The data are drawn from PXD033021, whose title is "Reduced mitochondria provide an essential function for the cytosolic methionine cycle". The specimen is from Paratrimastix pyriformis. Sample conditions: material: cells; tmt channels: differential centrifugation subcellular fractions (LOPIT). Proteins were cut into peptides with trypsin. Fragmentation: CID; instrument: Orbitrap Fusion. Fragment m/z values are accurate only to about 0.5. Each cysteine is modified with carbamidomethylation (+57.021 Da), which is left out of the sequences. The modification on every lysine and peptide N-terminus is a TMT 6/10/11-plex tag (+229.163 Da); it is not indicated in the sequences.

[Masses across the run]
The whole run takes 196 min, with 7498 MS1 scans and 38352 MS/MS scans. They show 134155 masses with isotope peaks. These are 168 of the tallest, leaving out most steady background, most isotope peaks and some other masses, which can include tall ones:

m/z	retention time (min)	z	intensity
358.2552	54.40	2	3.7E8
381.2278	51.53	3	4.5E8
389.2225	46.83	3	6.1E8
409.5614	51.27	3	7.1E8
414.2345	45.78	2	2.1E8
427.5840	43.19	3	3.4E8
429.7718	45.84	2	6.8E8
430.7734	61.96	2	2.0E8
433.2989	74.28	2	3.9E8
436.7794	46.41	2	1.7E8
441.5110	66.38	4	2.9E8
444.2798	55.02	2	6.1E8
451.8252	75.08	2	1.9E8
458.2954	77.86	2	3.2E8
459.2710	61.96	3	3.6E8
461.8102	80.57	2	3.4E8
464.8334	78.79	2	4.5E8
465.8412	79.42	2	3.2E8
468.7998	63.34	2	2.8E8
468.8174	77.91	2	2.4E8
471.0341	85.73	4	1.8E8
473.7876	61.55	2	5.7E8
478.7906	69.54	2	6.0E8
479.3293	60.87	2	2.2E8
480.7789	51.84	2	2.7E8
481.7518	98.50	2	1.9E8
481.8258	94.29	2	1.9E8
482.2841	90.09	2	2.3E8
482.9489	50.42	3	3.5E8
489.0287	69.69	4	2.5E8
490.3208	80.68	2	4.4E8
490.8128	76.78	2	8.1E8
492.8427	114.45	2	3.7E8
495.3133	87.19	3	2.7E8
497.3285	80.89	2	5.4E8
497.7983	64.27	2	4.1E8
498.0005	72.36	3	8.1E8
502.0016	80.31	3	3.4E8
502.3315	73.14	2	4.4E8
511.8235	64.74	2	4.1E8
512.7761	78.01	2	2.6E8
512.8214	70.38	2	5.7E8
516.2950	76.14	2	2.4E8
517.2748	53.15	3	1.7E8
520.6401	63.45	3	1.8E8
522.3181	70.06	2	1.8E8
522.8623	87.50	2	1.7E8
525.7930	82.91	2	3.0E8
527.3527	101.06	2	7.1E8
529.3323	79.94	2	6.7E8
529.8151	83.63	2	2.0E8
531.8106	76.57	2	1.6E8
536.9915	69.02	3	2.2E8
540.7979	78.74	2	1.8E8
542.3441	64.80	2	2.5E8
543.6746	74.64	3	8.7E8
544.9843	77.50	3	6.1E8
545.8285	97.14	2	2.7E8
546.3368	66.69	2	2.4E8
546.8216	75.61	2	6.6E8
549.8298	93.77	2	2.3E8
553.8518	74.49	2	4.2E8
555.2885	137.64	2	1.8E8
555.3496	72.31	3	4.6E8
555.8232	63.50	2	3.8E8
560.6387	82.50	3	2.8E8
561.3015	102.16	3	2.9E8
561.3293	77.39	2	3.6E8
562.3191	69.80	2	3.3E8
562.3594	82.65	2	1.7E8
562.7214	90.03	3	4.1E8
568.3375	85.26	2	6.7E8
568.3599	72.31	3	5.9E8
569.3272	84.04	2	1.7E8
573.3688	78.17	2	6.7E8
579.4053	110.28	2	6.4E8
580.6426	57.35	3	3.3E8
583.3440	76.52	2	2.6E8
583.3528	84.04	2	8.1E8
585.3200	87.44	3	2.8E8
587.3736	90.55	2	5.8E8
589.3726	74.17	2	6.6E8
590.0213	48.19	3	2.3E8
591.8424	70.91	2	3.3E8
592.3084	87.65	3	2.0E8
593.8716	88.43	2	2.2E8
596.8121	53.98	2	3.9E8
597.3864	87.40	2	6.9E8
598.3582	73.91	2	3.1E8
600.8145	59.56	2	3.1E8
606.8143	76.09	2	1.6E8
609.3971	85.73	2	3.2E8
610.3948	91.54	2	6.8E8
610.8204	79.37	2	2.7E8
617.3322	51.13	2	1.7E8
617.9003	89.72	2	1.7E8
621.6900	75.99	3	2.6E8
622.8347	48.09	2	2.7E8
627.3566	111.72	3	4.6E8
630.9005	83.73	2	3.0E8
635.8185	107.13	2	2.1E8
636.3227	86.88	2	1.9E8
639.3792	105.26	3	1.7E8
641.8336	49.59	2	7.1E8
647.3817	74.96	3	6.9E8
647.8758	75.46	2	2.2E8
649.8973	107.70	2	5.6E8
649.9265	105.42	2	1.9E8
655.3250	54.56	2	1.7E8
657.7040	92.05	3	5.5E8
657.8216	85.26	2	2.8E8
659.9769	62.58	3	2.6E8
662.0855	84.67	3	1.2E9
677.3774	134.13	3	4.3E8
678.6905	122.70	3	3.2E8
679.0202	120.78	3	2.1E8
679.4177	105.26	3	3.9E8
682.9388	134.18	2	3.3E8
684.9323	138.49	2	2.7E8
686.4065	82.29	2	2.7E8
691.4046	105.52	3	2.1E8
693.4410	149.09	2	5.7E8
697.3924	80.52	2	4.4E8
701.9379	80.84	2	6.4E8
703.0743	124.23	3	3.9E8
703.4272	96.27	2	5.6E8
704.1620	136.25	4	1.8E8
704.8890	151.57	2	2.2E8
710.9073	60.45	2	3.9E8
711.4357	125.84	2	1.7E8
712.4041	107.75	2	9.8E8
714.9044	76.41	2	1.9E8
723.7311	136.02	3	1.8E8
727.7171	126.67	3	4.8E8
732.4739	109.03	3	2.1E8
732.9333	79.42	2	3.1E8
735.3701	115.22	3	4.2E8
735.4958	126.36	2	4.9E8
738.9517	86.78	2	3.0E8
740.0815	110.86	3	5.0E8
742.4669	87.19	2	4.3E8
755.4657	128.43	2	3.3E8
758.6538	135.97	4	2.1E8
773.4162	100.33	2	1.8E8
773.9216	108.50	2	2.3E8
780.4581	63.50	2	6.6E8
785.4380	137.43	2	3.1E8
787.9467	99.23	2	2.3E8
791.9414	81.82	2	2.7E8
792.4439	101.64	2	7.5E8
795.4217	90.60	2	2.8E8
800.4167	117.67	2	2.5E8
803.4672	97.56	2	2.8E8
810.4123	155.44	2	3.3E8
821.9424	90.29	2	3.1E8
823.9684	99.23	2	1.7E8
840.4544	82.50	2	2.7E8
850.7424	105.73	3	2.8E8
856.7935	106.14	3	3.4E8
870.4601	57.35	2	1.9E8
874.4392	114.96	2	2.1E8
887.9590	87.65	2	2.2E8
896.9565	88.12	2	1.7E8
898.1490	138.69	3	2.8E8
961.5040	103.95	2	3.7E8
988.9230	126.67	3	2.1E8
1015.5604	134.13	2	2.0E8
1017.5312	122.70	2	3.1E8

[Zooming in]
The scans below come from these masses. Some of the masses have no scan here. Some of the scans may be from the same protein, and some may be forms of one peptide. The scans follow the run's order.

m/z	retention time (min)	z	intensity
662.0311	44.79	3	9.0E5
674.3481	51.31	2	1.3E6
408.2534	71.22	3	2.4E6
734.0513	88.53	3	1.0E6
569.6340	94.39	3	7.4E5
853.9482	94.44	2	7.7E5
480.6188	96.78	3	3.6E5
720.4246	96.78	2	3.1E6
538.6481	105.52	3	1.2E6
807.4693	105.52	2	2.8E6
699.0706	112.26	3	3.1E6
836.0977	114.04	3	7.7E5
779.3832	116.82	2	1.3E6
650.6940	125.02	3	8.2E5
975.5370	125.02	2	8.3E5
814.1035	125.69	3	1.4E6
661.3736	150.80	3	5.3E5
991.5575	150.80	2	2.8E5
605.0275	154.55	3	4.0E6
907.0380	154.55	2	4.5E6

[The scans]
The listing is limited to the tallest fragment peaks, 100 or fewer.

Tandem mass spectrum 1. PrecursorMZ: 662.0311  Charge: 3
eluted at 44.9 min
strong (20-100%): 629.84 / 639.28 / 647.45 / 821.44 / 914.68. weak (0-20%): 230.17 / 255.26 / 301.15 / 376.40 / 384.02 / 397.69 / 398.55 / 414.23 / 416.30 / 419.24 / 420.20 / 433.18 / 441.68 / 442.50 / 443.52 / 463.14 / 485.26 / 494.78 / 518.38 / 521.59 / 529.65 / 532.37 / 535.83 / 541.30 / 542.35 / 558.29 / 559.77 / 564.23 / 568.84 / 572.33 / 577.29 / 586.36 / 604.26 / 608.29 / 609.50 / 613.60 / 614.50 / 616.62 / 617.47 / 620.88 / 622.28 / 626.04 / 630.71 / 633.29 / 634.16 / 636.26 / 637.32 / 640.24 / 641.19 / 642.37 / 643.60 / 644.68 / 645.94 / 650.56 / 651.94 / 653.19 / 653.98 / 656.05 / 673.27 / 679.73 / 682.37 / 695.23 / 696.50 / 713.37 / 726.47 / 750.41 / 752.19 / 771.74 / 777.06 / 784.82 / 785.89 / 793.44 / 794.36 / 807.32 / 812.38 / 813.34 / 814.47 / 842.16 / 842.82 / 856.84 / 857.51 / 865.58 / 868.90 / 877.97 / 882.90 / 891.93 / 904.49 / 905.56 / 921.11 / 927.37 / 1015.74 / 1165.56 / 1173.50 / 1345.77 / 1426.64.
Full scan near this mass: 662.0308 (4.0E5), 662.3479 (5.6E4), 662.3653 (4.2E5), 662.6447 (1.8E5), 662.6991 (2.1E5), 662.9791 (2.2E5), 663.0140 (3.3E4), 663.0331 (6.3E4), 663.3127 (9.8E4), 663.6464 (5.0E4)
Best match: ATRPGVASTTSSPGAAAPR
Probability: 99%
Fragment assignments:
y(10)	914.68
y(7)	639.28
b(16)²⁺	821.44
b(11)²⁺	629.84
b(15)²⁺	785.89
b(10)²⁺	586.36
parent-H2O³⁺	656.05
y(9)	813.34
b(14)²⁺	750.41
b(17)²⁺	856.84
y(6)	542.35
y(8)	726.47
y(7) iso1	640.24
b(11)-H2O²⁺	620.88
y(9) iso1	814.47
b(12)²⁺	673.27
y(2)-NH3	255.26
b(9)²⁺	535.83
b(7)-NH3	865.58
y(13)	1173.50
y(16)	1426.64
y(4)	414.23
b(12)	1345.77
b(1)	301.15
b(3)	558.29

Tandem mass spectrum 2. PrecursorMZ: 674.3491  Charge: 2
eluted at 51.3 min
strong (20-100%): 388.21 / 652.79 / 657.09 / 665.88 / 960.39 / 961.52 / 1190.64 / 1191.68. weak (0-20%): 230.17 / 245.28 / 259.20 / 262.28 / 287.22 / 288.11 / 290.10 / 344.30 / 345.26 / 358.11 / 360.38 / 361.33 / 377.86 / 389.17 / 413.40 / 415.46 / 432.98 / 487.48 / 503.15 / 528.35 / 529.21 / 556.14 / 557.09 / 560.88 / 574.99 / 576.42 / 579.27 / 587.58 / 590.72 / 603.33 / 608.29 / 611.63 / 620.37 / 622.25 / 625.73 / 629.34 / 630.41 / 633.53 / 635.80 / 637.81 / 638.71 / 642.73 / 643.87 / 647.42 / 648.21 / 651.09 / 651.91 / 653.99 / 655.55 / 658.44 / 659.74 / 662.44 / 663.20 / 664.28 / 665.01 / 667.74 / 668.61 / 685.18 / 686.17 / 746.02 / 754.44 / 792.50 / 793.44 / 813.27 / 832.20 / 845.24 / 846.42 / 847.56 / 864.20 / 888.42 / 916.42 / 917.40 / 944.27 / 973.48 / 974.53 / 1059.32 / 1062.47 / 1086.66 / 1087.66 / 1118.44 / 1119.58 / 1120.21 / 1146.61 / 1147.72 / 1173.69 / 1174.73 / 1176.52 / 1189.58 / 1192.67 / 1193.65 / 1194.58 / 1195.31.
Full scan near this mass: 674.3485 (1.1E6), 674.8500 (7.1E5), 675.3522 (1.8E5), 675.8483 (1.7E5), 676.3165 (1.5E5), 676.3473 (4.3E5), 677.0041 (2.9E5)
Best match: GTPAECAGISR
Probability: 99%
Fragment assignments:
b(2)	388.21
y(9)	960.39
a(2)	360.38
y(6)	663.20
b(1)	287.22
b(5)	685.18
b(4)	556.14
a(1)	259.20
b(8)	973.48
b(7)	916.42
y(3)-NH3	358.11
y(5)	503.15
y(2)	262.28
a(4)	528.35

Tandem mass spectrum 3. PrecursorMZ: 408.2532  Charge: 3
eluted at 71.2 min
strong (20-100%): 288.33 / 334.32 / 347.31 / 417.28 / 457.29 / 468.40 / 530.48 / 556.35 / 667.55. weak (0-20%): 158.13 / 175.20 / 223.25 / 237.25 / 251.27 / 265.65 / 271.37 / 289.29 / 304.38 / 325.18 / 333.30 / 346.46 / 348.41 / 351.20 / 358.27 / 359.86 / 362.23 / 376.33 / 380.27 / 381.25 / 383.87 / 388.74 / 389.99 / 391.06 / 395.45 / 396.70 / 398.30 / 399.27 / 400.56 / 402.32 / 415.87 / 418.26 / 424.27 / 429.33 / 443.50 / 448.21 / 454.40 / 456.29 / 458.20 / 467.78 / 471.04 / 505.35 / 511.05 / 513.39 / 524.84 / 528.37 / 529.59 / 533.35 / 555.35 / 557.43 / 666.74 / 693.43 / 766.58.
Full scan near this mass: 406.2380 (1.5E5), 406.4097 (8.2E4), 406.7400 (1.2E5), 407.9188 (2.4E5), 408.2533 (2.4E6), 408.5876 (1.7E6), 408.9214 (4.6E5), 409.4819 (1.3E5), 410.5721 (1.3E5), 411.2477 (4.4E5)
Best match: AGVVHIELR
Probability: 99%
Fragment assignments:
b(4)	556.35
b(5)²⁺	347.31
y(4)	530.48
y(5)²⁺	334.32
y(2)	288.33
b(3)	457.29
b(7)²⁺	468.40
y(3)	417.28
y(5)	667.55
b(4) iso1	557.43
y(6)²⁺	383.87
b(8)²⁺	524.84
y(1)	175.20
y(3)-H2O	399.27
b(5)	693.43
b(3) iso1	458.20
a(3)	429.33
b(2)	358.27
y(3) iso1	418.26

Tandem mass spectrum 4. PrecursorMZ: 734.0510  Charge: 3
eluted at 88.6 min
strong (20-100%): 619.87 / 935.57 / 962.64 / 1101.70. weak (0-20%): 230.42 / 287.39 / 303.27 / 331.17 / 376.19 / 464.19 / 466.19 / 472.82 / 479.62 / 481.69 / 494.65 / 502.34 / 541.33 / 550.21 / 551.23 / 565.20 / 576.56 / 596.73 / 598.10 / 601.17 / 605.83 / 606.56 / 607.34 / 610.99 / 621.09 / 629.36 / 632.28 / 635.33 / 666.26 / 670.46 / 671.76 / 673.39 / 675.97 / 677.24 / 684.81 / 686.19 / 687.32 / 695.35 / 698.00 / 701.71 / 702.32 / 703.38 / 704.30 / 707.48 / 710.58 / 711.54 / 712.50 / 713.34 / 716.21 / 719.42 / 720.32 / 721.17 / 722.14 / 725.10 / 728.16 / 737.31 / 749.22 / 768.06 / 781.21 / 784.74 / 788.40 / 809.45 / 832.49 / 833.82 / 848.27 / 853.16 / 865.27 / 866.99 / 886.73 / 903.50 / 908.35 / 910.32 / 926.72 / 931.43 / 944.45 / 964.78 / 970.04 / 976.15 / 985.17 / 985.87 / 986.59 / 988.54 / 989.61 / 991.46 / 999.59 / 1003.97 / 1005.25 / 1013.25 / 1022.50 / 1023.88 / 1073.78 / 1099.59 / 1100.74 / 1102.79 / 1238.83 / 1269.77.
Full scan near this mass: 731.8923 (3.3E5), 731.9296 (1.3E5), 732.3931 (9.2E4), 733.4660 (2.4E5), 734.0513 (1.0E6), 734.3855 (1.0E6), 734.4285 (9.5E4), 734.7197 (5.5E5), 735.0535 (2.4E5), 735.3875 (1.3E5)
Best match: TPGFAEVGLHPQATTTMGR
Probability: 99%
Fragment assignments:
y(9)	962.64
b(9)	1101.70
b(10)²⁺	619.87
y(18)²⁺	935.57
y(13)²⁺	684.81
b(6)	832.49
b(8)	988.54
y(10)-H2O²⁺	541.33
y(9)²⁺	481.69
y(7)-H2O	719.42
y(10)	1099.59
b(5)	703.38
b(9) iso1	1102.79
b(10)	1238.83
b(1)	331.17
b(4)	632.28
y(6)	666.26
b(8) iso1	989.61
y(12)²⁺	635.33
b(7)	931.43
y(12)	1269.77
a(1)	303.27
b(13)²⁺	768.06
y(10) iso1	1100.74
b(17)²⁺	985.17
y(5)	565.20
b(5) iso1	704.30
y(7)-H2O iso1	720.32

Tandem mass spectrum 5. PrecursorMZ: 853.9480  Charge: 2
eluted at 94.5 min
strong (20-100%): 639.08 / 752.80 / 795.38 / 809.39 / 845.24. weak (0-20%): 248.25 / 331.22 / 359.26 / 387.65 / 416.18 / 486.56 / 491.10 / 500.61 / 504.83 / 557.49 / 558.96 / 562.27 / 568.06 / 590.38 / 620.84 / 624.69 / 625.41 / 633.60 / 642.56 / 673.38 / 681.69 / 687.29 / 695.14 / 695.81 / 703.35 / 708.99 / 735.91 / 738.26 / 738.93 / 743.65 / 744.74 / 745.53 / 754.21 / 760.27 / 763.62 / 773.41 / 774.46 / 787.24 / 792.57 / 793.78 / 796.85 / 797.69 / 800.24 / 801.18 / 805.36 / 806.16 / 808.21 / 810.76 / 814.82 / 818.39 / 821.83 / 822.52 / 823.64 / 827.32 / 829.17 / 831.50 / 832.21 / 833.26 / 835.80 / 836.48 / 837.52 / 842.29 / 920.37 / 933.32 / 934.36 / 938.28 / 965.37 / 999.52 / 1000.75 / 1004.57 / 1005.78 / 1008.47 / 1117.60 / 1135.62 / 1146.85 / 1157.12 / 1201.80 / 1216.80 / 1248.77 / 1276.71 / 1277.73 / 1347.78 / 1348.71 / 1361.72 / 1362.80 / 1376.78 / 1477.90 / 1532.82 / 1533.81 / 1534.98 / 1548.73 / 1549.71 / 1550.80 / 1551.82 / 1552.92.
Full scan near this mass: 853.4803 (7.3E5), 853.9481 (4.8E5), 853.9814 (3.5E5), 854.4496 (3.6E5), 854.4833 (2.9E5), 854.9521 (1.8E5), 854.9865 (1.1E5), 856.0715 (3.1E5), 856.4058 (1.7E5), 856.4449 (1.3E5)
Best match: TCVLGCNTILGNR
Probability: 99%
Fragment assignments:
parent-H2O²⁺	845.24
y(9)	1004.57
y(10)	1117.60
b(3)	590.38
b(4)	703.35
b(10)	1361.72
y(12)	1376.78
a(3)	562.27
b(6)	920.37
b(1)	331.22
b(12)	1532.82
y(11)	1216.80
y(6)	673.38
b(9)	1248.77
b(8)	1135.62
b(10) iso1	1362.80

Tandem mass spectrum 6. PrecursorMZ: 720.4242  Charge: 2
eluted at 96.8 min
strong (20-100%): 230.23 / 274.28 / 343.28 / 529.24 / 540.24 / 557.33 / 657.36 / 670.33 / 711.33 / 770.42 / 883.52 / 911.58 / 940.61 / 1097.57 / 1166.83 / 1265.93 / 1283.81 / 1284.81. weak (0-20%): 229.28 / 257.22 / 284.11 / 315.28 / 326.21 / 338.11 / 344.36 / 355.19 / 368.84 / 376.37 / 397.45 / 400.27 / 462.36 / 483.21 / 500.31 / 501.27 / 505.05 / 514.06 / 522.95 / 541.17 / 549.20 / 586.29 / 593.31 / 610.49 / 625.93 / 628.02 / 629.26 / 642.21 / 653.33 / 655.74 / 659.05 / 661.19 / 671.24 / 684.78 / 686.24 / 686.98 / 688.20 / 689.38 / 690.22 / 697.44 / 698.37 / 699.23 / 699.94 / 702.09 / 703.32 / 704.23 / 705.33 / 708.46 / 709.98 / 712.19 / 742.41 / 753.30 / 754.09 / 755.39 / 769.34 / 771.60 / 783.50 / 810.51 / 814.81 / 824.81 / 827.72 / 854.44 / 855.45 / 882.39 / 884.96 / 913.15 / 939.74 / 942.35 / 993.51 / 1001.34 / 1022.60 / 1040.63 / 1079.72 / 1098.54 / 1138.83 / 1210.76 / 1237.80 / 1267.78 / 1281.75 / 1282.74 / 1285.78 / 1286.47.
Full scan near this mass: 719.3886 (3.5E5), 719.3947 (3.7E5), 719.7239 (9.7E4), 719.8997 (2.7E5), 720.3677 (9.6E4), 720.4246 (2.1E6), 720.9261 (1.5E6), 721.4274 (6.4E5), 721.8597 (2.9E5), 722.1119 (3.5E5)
Best match: IGEGAIIGPEVR
Probability: 99%
Fragment assignments:
b(10)	1166.83
b(7)	883.52
y(11)	1097.57
y(9)	911.58
b(6)	770.42
y(2)	274.28
b(3)	529.24
b(5)	657.36
parent-H2O²⁺	711.33
b(8)	940.61
y(5)	557.33
b(1)	343.28
y(5)-NH3 or y(11)-H2O²⁺	540.24
y(6)	670.33
a(3)	501.27
a(1)	315.28
y(11) iso1	1098.54
b(4)	586.29
y(8)	854.44
b(2)	400.27
y(10)	1040.63
y(7)	783.50
a(6)	742.41
y(4)	500.31
y(4)-NH3	483.21
b(6) iso1	771.60
y(6)-NH3	653.33
y(10)-H2O	1022.60
y(2)-NH3	257.22
y(8) iso1	855.45
y(6) iso1	671.24

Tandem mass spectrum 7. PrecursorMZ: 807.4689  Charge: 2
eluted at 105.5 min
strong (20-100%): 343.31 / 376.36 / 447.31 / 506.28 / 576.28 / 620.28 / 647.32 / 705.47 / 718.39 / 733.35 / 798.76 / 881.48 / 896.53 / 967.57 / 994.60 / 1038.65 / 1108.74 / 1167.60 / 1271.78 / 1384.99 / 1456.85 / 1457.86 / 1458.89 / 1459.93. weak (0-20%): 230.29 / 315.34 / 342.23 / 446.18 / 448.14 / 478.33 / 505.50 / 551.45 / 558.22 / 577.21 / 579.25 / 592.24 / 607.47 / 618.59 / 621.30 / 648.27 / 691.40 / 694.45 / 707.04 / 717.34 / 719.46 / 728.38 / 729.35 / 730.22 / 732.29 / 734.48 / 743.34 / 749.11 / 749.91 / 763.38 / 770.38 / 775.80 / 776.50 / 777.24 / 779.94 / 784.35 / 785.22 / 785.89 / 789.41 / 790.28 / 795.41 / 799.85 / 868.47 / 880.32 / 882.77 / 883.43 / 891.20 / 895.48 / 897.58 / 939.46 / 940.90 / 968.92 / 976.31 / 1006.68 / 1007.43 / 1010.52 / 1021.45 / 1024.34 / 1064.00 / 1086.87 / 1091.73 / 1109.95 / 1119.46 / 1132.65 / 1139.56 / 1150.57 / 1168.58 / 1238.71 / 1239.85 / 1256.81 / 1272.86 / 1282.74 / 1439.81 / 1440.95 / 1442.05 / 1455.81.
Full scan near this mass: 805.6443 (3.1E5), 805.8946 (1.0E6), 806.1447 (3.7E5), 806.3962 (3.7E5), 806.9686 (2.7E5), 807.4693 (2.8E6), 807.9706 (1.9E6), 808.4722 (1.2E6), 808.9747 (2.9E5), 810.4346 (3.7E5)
Best match: LYNLYAAEAK
Probability: 99%
Fragment assignments:
y(6)	881.48
parent-H2O²⁺	798.76
y(2)	447.31
y(9)	1271.78
b(4)	733.35
y(5)	718.39
b(5)	896.53
b(8)	1167.60
b(3)	620.28
b(6)	967.57
y(4)	647.32
y(8)	1108.74
b(7)	1038.65
y(7)	994.60
b(1)	343.31
y(3)	576.28
b(2)	506.28
a(4)	705.47
y(1)	376.36
b(9)	1238.71
a(1)	315.34
b(8) iso1	1168.58
a(5)	868.47
y(9) iso1	1272.86
b(3) iso1	621.30
a(3)	592.24
b(4) iso1	734.48
y(5) iso1	719.46
a(2)	478.33
y(4) iso1	648.27
b(9) iso1	1239.85
b(5) iso1	897.58
y(2) iso1	448.14
b(8)-NH3	1150.57
y(3) iso1	577.21

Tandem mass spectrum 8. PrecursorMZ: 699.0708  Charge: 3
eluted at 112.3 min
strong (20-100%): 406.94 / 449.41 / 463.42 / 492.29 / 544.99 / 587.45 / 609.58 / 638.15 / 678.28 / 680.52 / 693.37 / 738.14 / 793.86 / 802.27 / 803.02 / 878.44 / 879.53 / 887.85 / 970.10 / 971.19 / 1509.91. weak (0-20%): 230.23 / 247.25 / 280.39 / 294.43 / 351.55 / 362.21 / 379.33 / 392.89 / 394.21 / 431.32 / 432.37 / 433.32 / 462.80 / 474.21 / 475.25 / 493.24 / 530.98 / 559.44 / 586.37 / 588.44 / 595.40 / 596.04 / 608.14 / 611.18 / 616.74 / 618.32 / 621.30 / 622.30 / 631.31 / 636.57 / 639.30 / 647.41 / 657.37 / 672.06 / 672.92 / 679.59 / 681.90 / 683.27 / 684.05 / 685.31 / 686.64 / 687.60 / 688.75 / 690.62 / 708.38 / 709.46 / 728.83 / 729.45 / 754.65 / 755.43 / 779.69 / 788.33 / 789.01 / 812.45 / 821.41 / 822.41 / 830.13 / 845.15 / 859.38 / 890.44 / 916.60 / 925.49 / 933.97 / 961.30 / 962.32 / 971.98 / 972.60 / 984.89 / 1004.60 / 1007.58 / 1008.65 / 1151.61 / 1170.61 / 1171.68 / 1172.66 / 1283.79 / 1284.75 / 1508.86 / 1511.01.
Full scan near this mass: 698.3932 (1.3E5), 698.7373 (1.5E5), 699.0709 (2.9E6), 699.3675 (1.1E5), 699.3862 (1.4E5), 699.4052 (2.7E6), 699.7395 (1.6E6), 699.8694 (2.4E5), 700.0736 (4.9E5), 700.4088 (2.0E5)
Best match: KPQIYEGLSEIGFR
Probability: 99%
Fragment assignments:
b(6)²⁺	609.58
b(7)²⁺	638.15
b(3)²⁺	406.94
b(5)²⁺	544.99
y(4)	492.29
y(8)	878.44
b(1)	587.45
b(4)²⁺	463.42
b(12)²⁺	887.85
b(10)²⁺	802.27
parent-H2O³⁺	693.37
b(9)²⁺	738.14
y(8) iso1	879.53
y(6)	708.38
y(10)	1170.61
y(9)	1007.58
b(1)²⁺	294.43
y(10) iso1	1171.68
b(11)²⁺	859.38
y(4) iso1	493.24
y(9) iso1	1008.65
y(13)	1508.86
b(13)²⁺	961.30
y(5)	621.30
a(1)	559.44
b(1) iso1	588.44
y(11)	1283.79
y(3)-NH3	362.21
y(7)	821.41
y(3)	379.33
y(6) iso1	709.46
y(5) iso1	622.30

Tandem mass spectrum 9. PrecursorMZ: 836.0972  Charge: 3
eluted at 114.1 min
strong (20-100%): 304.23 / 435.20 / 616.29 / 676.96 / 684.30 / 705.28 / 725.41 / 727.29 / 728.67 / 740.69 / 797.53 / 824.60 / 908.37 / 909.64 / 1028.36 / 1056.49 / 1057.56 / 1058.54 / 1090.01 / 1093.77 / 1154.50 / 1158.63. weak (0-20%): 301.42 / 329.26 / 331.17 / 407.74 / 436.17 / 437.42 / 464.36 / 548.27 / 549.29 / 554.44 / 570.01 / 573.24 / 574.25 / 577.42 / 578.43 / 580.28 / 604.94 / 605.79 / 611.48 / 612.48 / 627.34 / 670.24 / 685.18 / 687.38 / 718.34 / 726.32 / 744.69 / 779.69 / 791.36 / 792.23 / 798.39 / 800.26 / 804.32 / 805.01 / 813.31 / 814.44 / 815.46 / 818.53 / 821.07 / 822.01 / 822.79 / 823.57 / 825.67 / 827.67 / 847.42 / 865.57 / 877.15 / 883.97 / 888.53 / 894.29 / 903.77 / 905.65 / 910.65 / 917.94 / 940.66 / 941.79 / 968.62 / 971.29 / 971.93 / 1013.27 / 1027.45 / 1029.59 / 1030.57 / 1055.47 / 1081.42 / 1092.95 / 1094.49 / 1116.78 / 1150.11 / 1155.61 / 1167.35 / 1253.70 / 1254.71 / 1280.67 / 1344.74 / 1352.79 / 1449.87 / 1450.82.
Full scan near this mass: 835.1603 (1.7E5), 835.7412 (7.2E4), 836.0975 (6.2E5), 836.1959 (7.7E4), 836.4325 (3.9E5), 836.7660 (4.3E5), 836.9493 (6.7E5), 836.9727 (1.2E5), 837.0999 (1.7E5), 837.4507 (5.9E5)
Best match: VPGAGEGPYPVVVFSHGYTGMR
Probability: 99%
Fragment assignments:
y(21)²⁺	1090.01
b(9)	1057.56
y(13)²⁺	725.41
y(6)	684.30
y(12)²⁺ or b(12)²⁺	676.96
b(9) iso1	1058.54
b(7)	797.53
y(8)	908.37
y(10)	1154.50
y(9)	1055.47
b(1)	329.26
y(10) iso1	1155.61
b(11) or y(11)	1253.70
y(13)	1449.87
y(4)	464.36
y(13) iso1	1450.82
y(7)-NH3	804.32
y(16)²⁺	883.97
b(12)	1352.79
y(6) iso1	685.18
b(4)	554.44
b(17)²⁺	940.66
b(5)	611.48
b(7) iso1	798.39

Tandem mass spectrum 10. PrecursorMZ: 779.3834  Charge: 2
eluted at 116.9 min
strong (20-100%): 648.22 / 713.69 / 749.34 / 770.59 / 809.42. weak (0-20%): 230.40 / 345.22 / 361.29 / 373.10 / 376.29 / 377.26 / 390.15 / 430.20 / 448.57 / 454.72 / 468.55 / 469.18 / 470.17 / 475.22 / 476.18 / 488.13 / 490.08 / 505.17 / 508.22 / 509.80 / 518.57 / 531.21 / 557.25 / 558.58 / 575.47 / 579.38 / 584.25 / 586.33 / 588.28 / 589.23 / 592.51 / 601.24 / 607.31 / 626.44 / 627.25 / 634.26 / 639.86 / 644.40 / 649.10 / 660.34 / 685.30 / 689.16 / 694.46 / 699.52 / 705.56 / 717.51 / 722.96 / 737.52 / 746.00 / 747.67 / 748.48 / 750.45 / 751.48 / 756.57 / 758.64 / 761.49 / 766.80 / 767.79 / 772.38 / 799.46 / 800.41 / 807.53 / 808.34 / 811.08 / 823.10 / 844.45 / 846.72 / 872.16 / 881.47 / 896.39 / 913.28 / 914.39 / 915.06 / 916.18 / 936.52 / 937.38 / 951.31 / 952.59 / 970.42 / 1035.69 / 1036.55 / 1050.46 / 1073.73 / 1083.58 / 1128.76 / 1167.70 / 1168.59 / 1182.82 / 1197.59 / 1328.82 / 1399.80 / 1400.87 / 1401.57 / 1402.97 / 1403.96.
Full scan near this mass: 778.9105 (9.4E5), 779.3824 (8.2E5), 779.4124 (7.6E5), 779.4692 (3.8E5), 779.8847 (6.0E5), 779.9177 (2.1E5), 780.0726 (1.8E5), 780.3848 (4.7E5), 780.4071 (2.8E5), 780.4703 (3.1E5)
Best match: MFVSDPFDQSR
Probability: 99%
Fragment assignments:
y(6)	749.34
b(5)	809.42
parent-H2O²⁺	770.59
b(8)	1168.59
y(3)	390.15
b(3)	607.31
b(3)-H2O	589.23
b(2)	508.22
y(6) iso1	750.45
y(9)	1050.46
y(8)	951.31
b(1)	361.29
b(4)	694.46
y(5)-H2O	634.26
y(4)	505.17
y(10)	1197.59
a(3)	579.38

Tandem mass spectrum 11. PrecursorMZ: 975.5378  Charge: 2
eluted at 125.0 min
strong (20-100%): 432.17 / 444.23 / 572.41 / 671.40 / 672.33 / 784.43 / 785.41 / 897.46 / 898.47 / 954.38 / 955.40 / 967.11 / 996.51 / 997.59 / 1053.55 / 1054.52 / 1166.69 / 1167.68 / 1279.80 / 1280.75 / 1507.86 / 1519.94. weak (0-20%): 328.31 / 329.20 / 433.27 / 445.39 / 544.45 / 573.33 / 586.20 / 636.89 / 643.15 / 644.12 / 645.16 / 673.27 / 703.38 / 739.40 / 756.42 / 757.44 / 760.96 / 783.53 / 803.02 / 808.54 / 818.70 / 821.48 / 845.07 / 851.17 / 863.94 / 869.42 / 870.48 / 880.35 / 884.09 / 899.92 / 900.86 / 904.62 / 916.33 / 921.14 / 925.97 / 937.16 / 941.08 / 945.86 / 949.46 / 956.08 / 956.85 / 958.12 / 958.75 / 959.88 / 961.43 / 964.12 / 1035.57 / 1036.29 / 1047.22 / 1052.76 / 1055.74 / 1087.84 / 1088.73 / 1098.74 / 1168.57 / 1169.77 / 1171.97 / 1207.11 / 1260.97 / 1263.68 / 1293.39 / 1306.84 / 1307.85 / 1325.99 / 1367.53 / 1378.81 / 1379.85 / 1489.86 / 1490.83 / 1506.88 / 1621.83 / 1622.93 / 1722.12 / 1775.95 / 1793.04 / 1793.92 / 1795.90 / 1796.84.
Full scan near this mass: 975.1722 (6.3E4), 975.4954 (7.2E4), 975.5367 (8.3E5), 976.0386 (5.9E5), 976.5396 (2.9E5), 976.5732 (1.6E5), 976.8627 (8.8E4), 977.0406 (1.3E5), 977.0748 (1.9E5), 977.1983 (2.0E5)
Best match: VDQVIIGPPGTPDAWR
Probability: 99%
Fragment assignments:
y(10)	1053.55
b(7)	954.38
b(6)	897.46
b(5)	784.43
b(6) iso1	898.47
b(4)	671.40
b(2)	444.23
b(7) iso1	955.40
y(9)	996.51
y(11)	1166.69
y(3)	432.17
y(12)	1279.80
b(3)	572.41
b(2) iso1	445.39
y(14)	1506.88
y(5)	644.12
a(13)	1490.83
y(3) iso1	433.27
b(11)	1306.84
y(14)-NH3	1489.86
y(13)	1378.81
b(11) iso1	1307.85
a(5)	756.42
a(3)	544.45
y(15)	1621.83
y(10)-H2O	1035.57
b(1)	329.20
b(15)	1775.95
y(5) iso1	645.16

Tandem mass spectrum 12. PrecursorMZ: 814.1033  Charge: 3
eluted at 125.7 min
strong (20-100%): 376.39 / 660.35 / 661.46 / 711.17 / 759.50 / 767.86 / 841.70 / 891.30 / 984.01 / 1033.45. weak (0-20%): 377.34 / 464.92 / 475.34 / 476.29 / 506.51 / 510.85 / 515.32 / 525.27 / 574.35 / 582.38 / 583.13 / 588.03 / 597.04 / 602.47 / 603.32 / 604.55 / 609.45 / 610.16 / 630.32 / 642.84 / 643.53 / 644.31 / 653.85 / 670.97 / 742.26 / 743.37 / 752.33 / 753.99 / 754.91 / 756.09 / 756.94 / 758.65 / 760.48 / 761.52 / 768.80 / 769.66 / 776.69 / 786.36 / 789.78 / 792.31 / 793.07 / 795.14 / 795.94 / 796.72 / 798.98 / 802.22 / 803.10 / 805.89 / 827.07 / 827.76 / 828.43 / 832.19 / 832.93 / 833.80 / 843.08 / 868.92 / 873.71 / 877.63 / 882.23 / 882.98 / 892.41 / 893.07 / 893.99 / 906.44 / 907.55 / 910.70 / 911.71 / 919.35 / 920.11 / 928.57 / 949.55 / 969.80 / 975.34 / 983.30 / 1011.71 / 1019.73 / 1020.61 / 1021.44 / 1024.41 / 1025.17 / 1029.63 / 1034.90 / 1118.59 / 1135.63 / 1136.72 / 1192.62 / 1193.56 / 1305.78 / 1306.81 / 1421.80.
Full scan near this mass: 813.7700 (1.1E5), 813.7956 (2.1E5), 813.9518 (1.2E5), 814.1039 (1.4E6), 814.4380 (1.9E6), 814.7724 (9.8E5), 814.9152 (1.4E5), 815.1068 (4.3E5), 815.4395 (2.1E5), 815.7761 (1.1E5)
Best match: LHEFGDTYIDNFVGQVK
Probability: 99%
Fragment assignments:
b(12)²⁺	841.70
b(13)²⁺	891.30
b(16)²⁺	1033.45
y(4)	660.35
y(5)	759.50
y(1)	376.39
b(11)²⁺	767.86
y(4) iso1	661.46
b(10)²⁺	711.17
y(2)	475.34
y(5) iso1	760.48
y(3)	603.32
b(15)²⁺	983.30
b(14)²⁺	919.35
y(2) iso1	476.29
b(6)	928.57
b(8)²⁺	597.04
y(13)²⁺	843.08
y(11)²⁺	756.94
y(8)	1135.63
y(1) iso1	377.34
y(6)	906.44
b(8)	1192.62
y(7)	1020.61
y(6) iso1	907.55
b(9)	1305.78

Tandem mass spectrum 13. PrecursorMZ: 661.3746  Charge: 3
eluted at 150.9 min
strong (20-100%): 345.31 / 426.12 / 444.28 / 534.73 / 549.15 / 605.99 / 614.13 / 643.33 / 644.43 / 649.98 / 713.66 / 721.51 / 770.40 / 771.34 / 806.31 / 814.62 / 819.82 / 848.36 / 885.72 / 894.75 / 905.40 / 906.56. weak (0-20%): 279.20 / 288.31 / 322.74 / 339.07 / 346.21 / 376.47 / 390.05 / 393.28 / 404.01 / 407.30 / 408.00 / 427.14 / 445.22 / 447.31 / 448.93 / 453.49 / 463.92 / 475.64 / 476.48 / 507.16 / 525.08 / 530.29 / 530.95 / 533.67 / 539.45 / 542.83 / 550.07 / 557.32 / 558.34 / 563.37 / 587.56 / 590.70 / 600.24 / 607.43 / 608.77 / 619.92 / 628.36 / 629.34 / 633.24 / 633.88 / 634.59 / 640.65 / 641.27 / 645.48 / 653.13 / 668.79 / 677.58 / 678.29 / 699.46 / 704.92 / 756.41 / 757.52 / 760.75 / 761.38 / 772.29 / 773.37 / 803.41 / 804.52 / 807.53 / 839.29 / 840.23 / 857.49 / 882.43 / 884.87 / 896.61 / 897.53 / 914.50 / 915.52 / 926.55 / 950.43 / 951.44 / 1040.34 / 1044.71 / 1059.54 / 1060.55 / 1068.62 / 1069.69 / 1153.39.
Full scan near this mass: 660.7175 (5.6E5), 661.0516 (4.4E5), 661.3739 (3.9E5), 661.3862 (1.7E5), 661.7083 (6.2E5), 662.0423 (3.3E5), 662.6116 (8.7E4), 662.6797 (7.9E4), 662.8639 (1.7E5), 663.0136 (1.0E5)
Best match: WGIGYVYGTGAALVGLR
Probability: 99%
Fragment assignments:
b(13)²⁺	770.40
b(14)²⁺	819.82
b(12)²⁺	713.66
b(6)	905.40
b(15)²⁺	848.36
b(4)	643.33
y(3)	345.31
y(4)	444.28
b(6) iso1	906.56
b(5)	806.31
y(8)	756.41
y(11)-H2O²⁺	530.29
y(6)	628.36
y(5)	557.32
b(10)-H2O²⁺	633.24
y(11)²⁺	539.45
b(11)²⁺	678.29
y(7)	699.46
y(10)	914.50
b(8)²⁺	563.37
y(11)-H2O	1059.54
y(6) iso1	629.34
y(8) iso1	757.52
y(10) iso1	915.52
b(7)	1068.62
y(9)	857.49

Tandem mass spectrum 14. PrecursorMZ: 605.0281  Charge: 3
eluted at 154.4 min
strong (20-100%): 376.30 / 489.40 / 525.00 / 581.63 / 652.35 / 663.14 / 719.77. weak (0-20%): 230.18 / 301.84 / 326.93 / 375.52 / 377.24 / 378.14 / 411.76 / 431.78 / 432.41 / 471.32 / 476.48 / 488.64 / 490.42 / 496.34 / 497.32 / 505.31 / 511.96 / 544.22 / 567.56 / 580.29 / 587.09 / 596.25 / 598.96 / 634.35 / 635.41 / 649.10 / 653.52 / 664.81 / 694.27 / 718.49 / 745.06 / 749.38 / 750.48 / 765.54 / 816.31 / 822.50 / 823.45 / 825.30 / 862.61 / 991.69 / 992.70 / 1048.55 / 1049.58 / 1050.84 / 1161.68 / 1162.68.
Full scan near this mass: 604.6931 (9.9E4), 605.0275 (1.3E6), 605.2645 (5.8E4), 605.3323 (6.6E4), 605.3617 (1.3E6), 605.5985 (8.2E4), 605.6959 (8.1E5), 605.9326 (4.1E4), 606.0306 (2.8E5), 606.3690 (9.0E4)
Best match: GAFPFIEGLYLK
Probability: 99%
Fragment assignments:
b(10)²⁺	663.14
b(9)²⁺	581.63
b(11)²⁺	719.77
y(1)	376.30
y(2)	489.40
b(8)²⁺	525.00
y(3)	652.35
y(3) iso1	653.52
y(1) iso1	377.24
y(2) iso1	490.42
b(8)	1048.55
b(7)²⁺	496.34
b(5)	749.38
b(6)²⁺	431.78
y(5)	822.50
b(9)	1161.68
b(6)	862.61
y(6)²⁺	476.48
y(3)-H2O	634.35
b(3)	505.31
b(9) iso1	1162.68
y(5) iso1	823.45
b(5) iso1	750.48

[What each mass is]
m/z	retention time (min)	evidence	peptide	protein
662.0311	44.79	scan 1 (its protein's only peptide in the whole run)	ATRPGVASTTSSPGAAAPR	Homeobox domain-containing protein (A0ABQ8U674) (rests on one peptide)
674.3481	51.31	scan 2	GTPAECAGISR	1-alkyl-2-acetylglycerophosphocholine esterase (A0ABQ8UPR0)
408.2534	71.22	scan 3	AGVVHIELR	1-alkyl-2-acetylglycerophosphocholine esterase (A0ABQ8UPR0)
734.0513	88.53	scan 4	TPGFAEVGLHPQATTTMGR	Uncharacterized protein (A0ABQ8UKE6)
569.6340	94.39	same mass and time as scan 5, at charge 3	TCVLGCNTILGNR	Translation initiation factor eIF2B subunit epsilon (A0ABQ8UH58)
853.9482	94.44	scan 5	TCVLGCNTILGNR	Translation initiation factor eIF2B subunit epsilon (A0ABQ8UH58)
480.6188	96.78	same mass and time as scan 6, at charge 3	IGEGAIIGPEVR	Translation initiation factor eIF2B subunit epsilon (A0ABQ8UH58)
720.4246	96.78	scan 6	IGEGAIIGPEVR	Translation initiation factor eIF2B subunit epsilon (A0ABQ8UH58)
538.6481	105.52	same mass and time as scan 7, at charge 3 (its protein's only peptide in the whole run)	LYNLYAAEAK	Glutamate--cysteine ligase (A0ABQ8U3N8) (rests on one peptide)
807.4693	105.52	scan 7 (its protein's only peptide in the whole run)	LYNLYAAEAK	Glutamate--cysteine ligase (A0ABQ8U3N8) (rests on one peptide)
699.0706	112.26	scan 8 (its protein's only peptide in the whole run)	KPQIYEGLSEIGFR	Uncharacterized protein (A0ABQ8U5T9) (rests on one peptide)
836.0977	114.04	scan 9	VPGAGEGPYPVVVFSHGYTGMR	1-alkyl-2-acetylglycerophosphocholine esterase (A0ABQ8UPR0)
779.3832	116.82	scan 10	MFVSDPFDQSR	Uncharacterized protein (A0ABQ8UKE6)
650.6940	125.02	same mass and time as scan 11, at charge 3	VDQVIIGPPGTPDAWR	Uncharacterized protein (A0ABQ8UKE6)
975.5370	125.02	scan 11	VDQVIIGPPGTPDAWR	Uncharacterized protein (A0ABQ8UKE6)
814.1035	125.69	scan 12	LHEFGDTYIDNFVGQVK	Uncharacterized protein (A0ABQ8UKE6)
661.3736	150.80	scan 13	WGIGYVYGTGAALVGLR	Squalene-tetrahymanol cyclase (A0ABQ8UHK5)
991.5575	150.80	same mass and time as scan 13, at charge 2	WGIGYVYGTGAALVGLR	Squalene-tetrahymanol cyclase (A0ABQ8UHK5)
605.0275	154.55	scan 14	GAFPFIEGLYLK	Squalene-tetrahymanol cyclase (A0ABQ8UHK5)
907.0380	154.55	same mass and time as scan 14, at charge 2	GAFPFIEGLYLK	Squalene-tetrahymanol cyclase (A0ABQ8UHK5)

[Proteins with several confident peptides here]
- Scans 2, 3 and 9: 3 peptides of 1-alkyl-2-acetylglycerophosphocholine esterase (PAPYR_4574, A0ABQ8UPR0). These scans cover residues 226-247, 614-622 and 684-694 of its 728 residues.
- Scans 4, 10, 11 and 12: 4 peptides of Uncharacterized protein (PAPYR_6470, A0ABQ8UKE6). These scans cover residues 459-474, 597-624 and 1113-1131 of its 1596 residues.
- Scans 5 and 6: 2 peptides of Translation initiation factor eIF2B subunit epsilon (PAPYR_7385, A0ABQ8UH58). These scans cover residues 370-382 and 462-473 of its 778 residues.
- Scans 13 and 14: 2 peptides of Squalene-tetrahymanol cyclase (PAPYR_6428, A0ABQ8UHK5). These scans cover residues 392-403 and 582-598 of its 732 residues.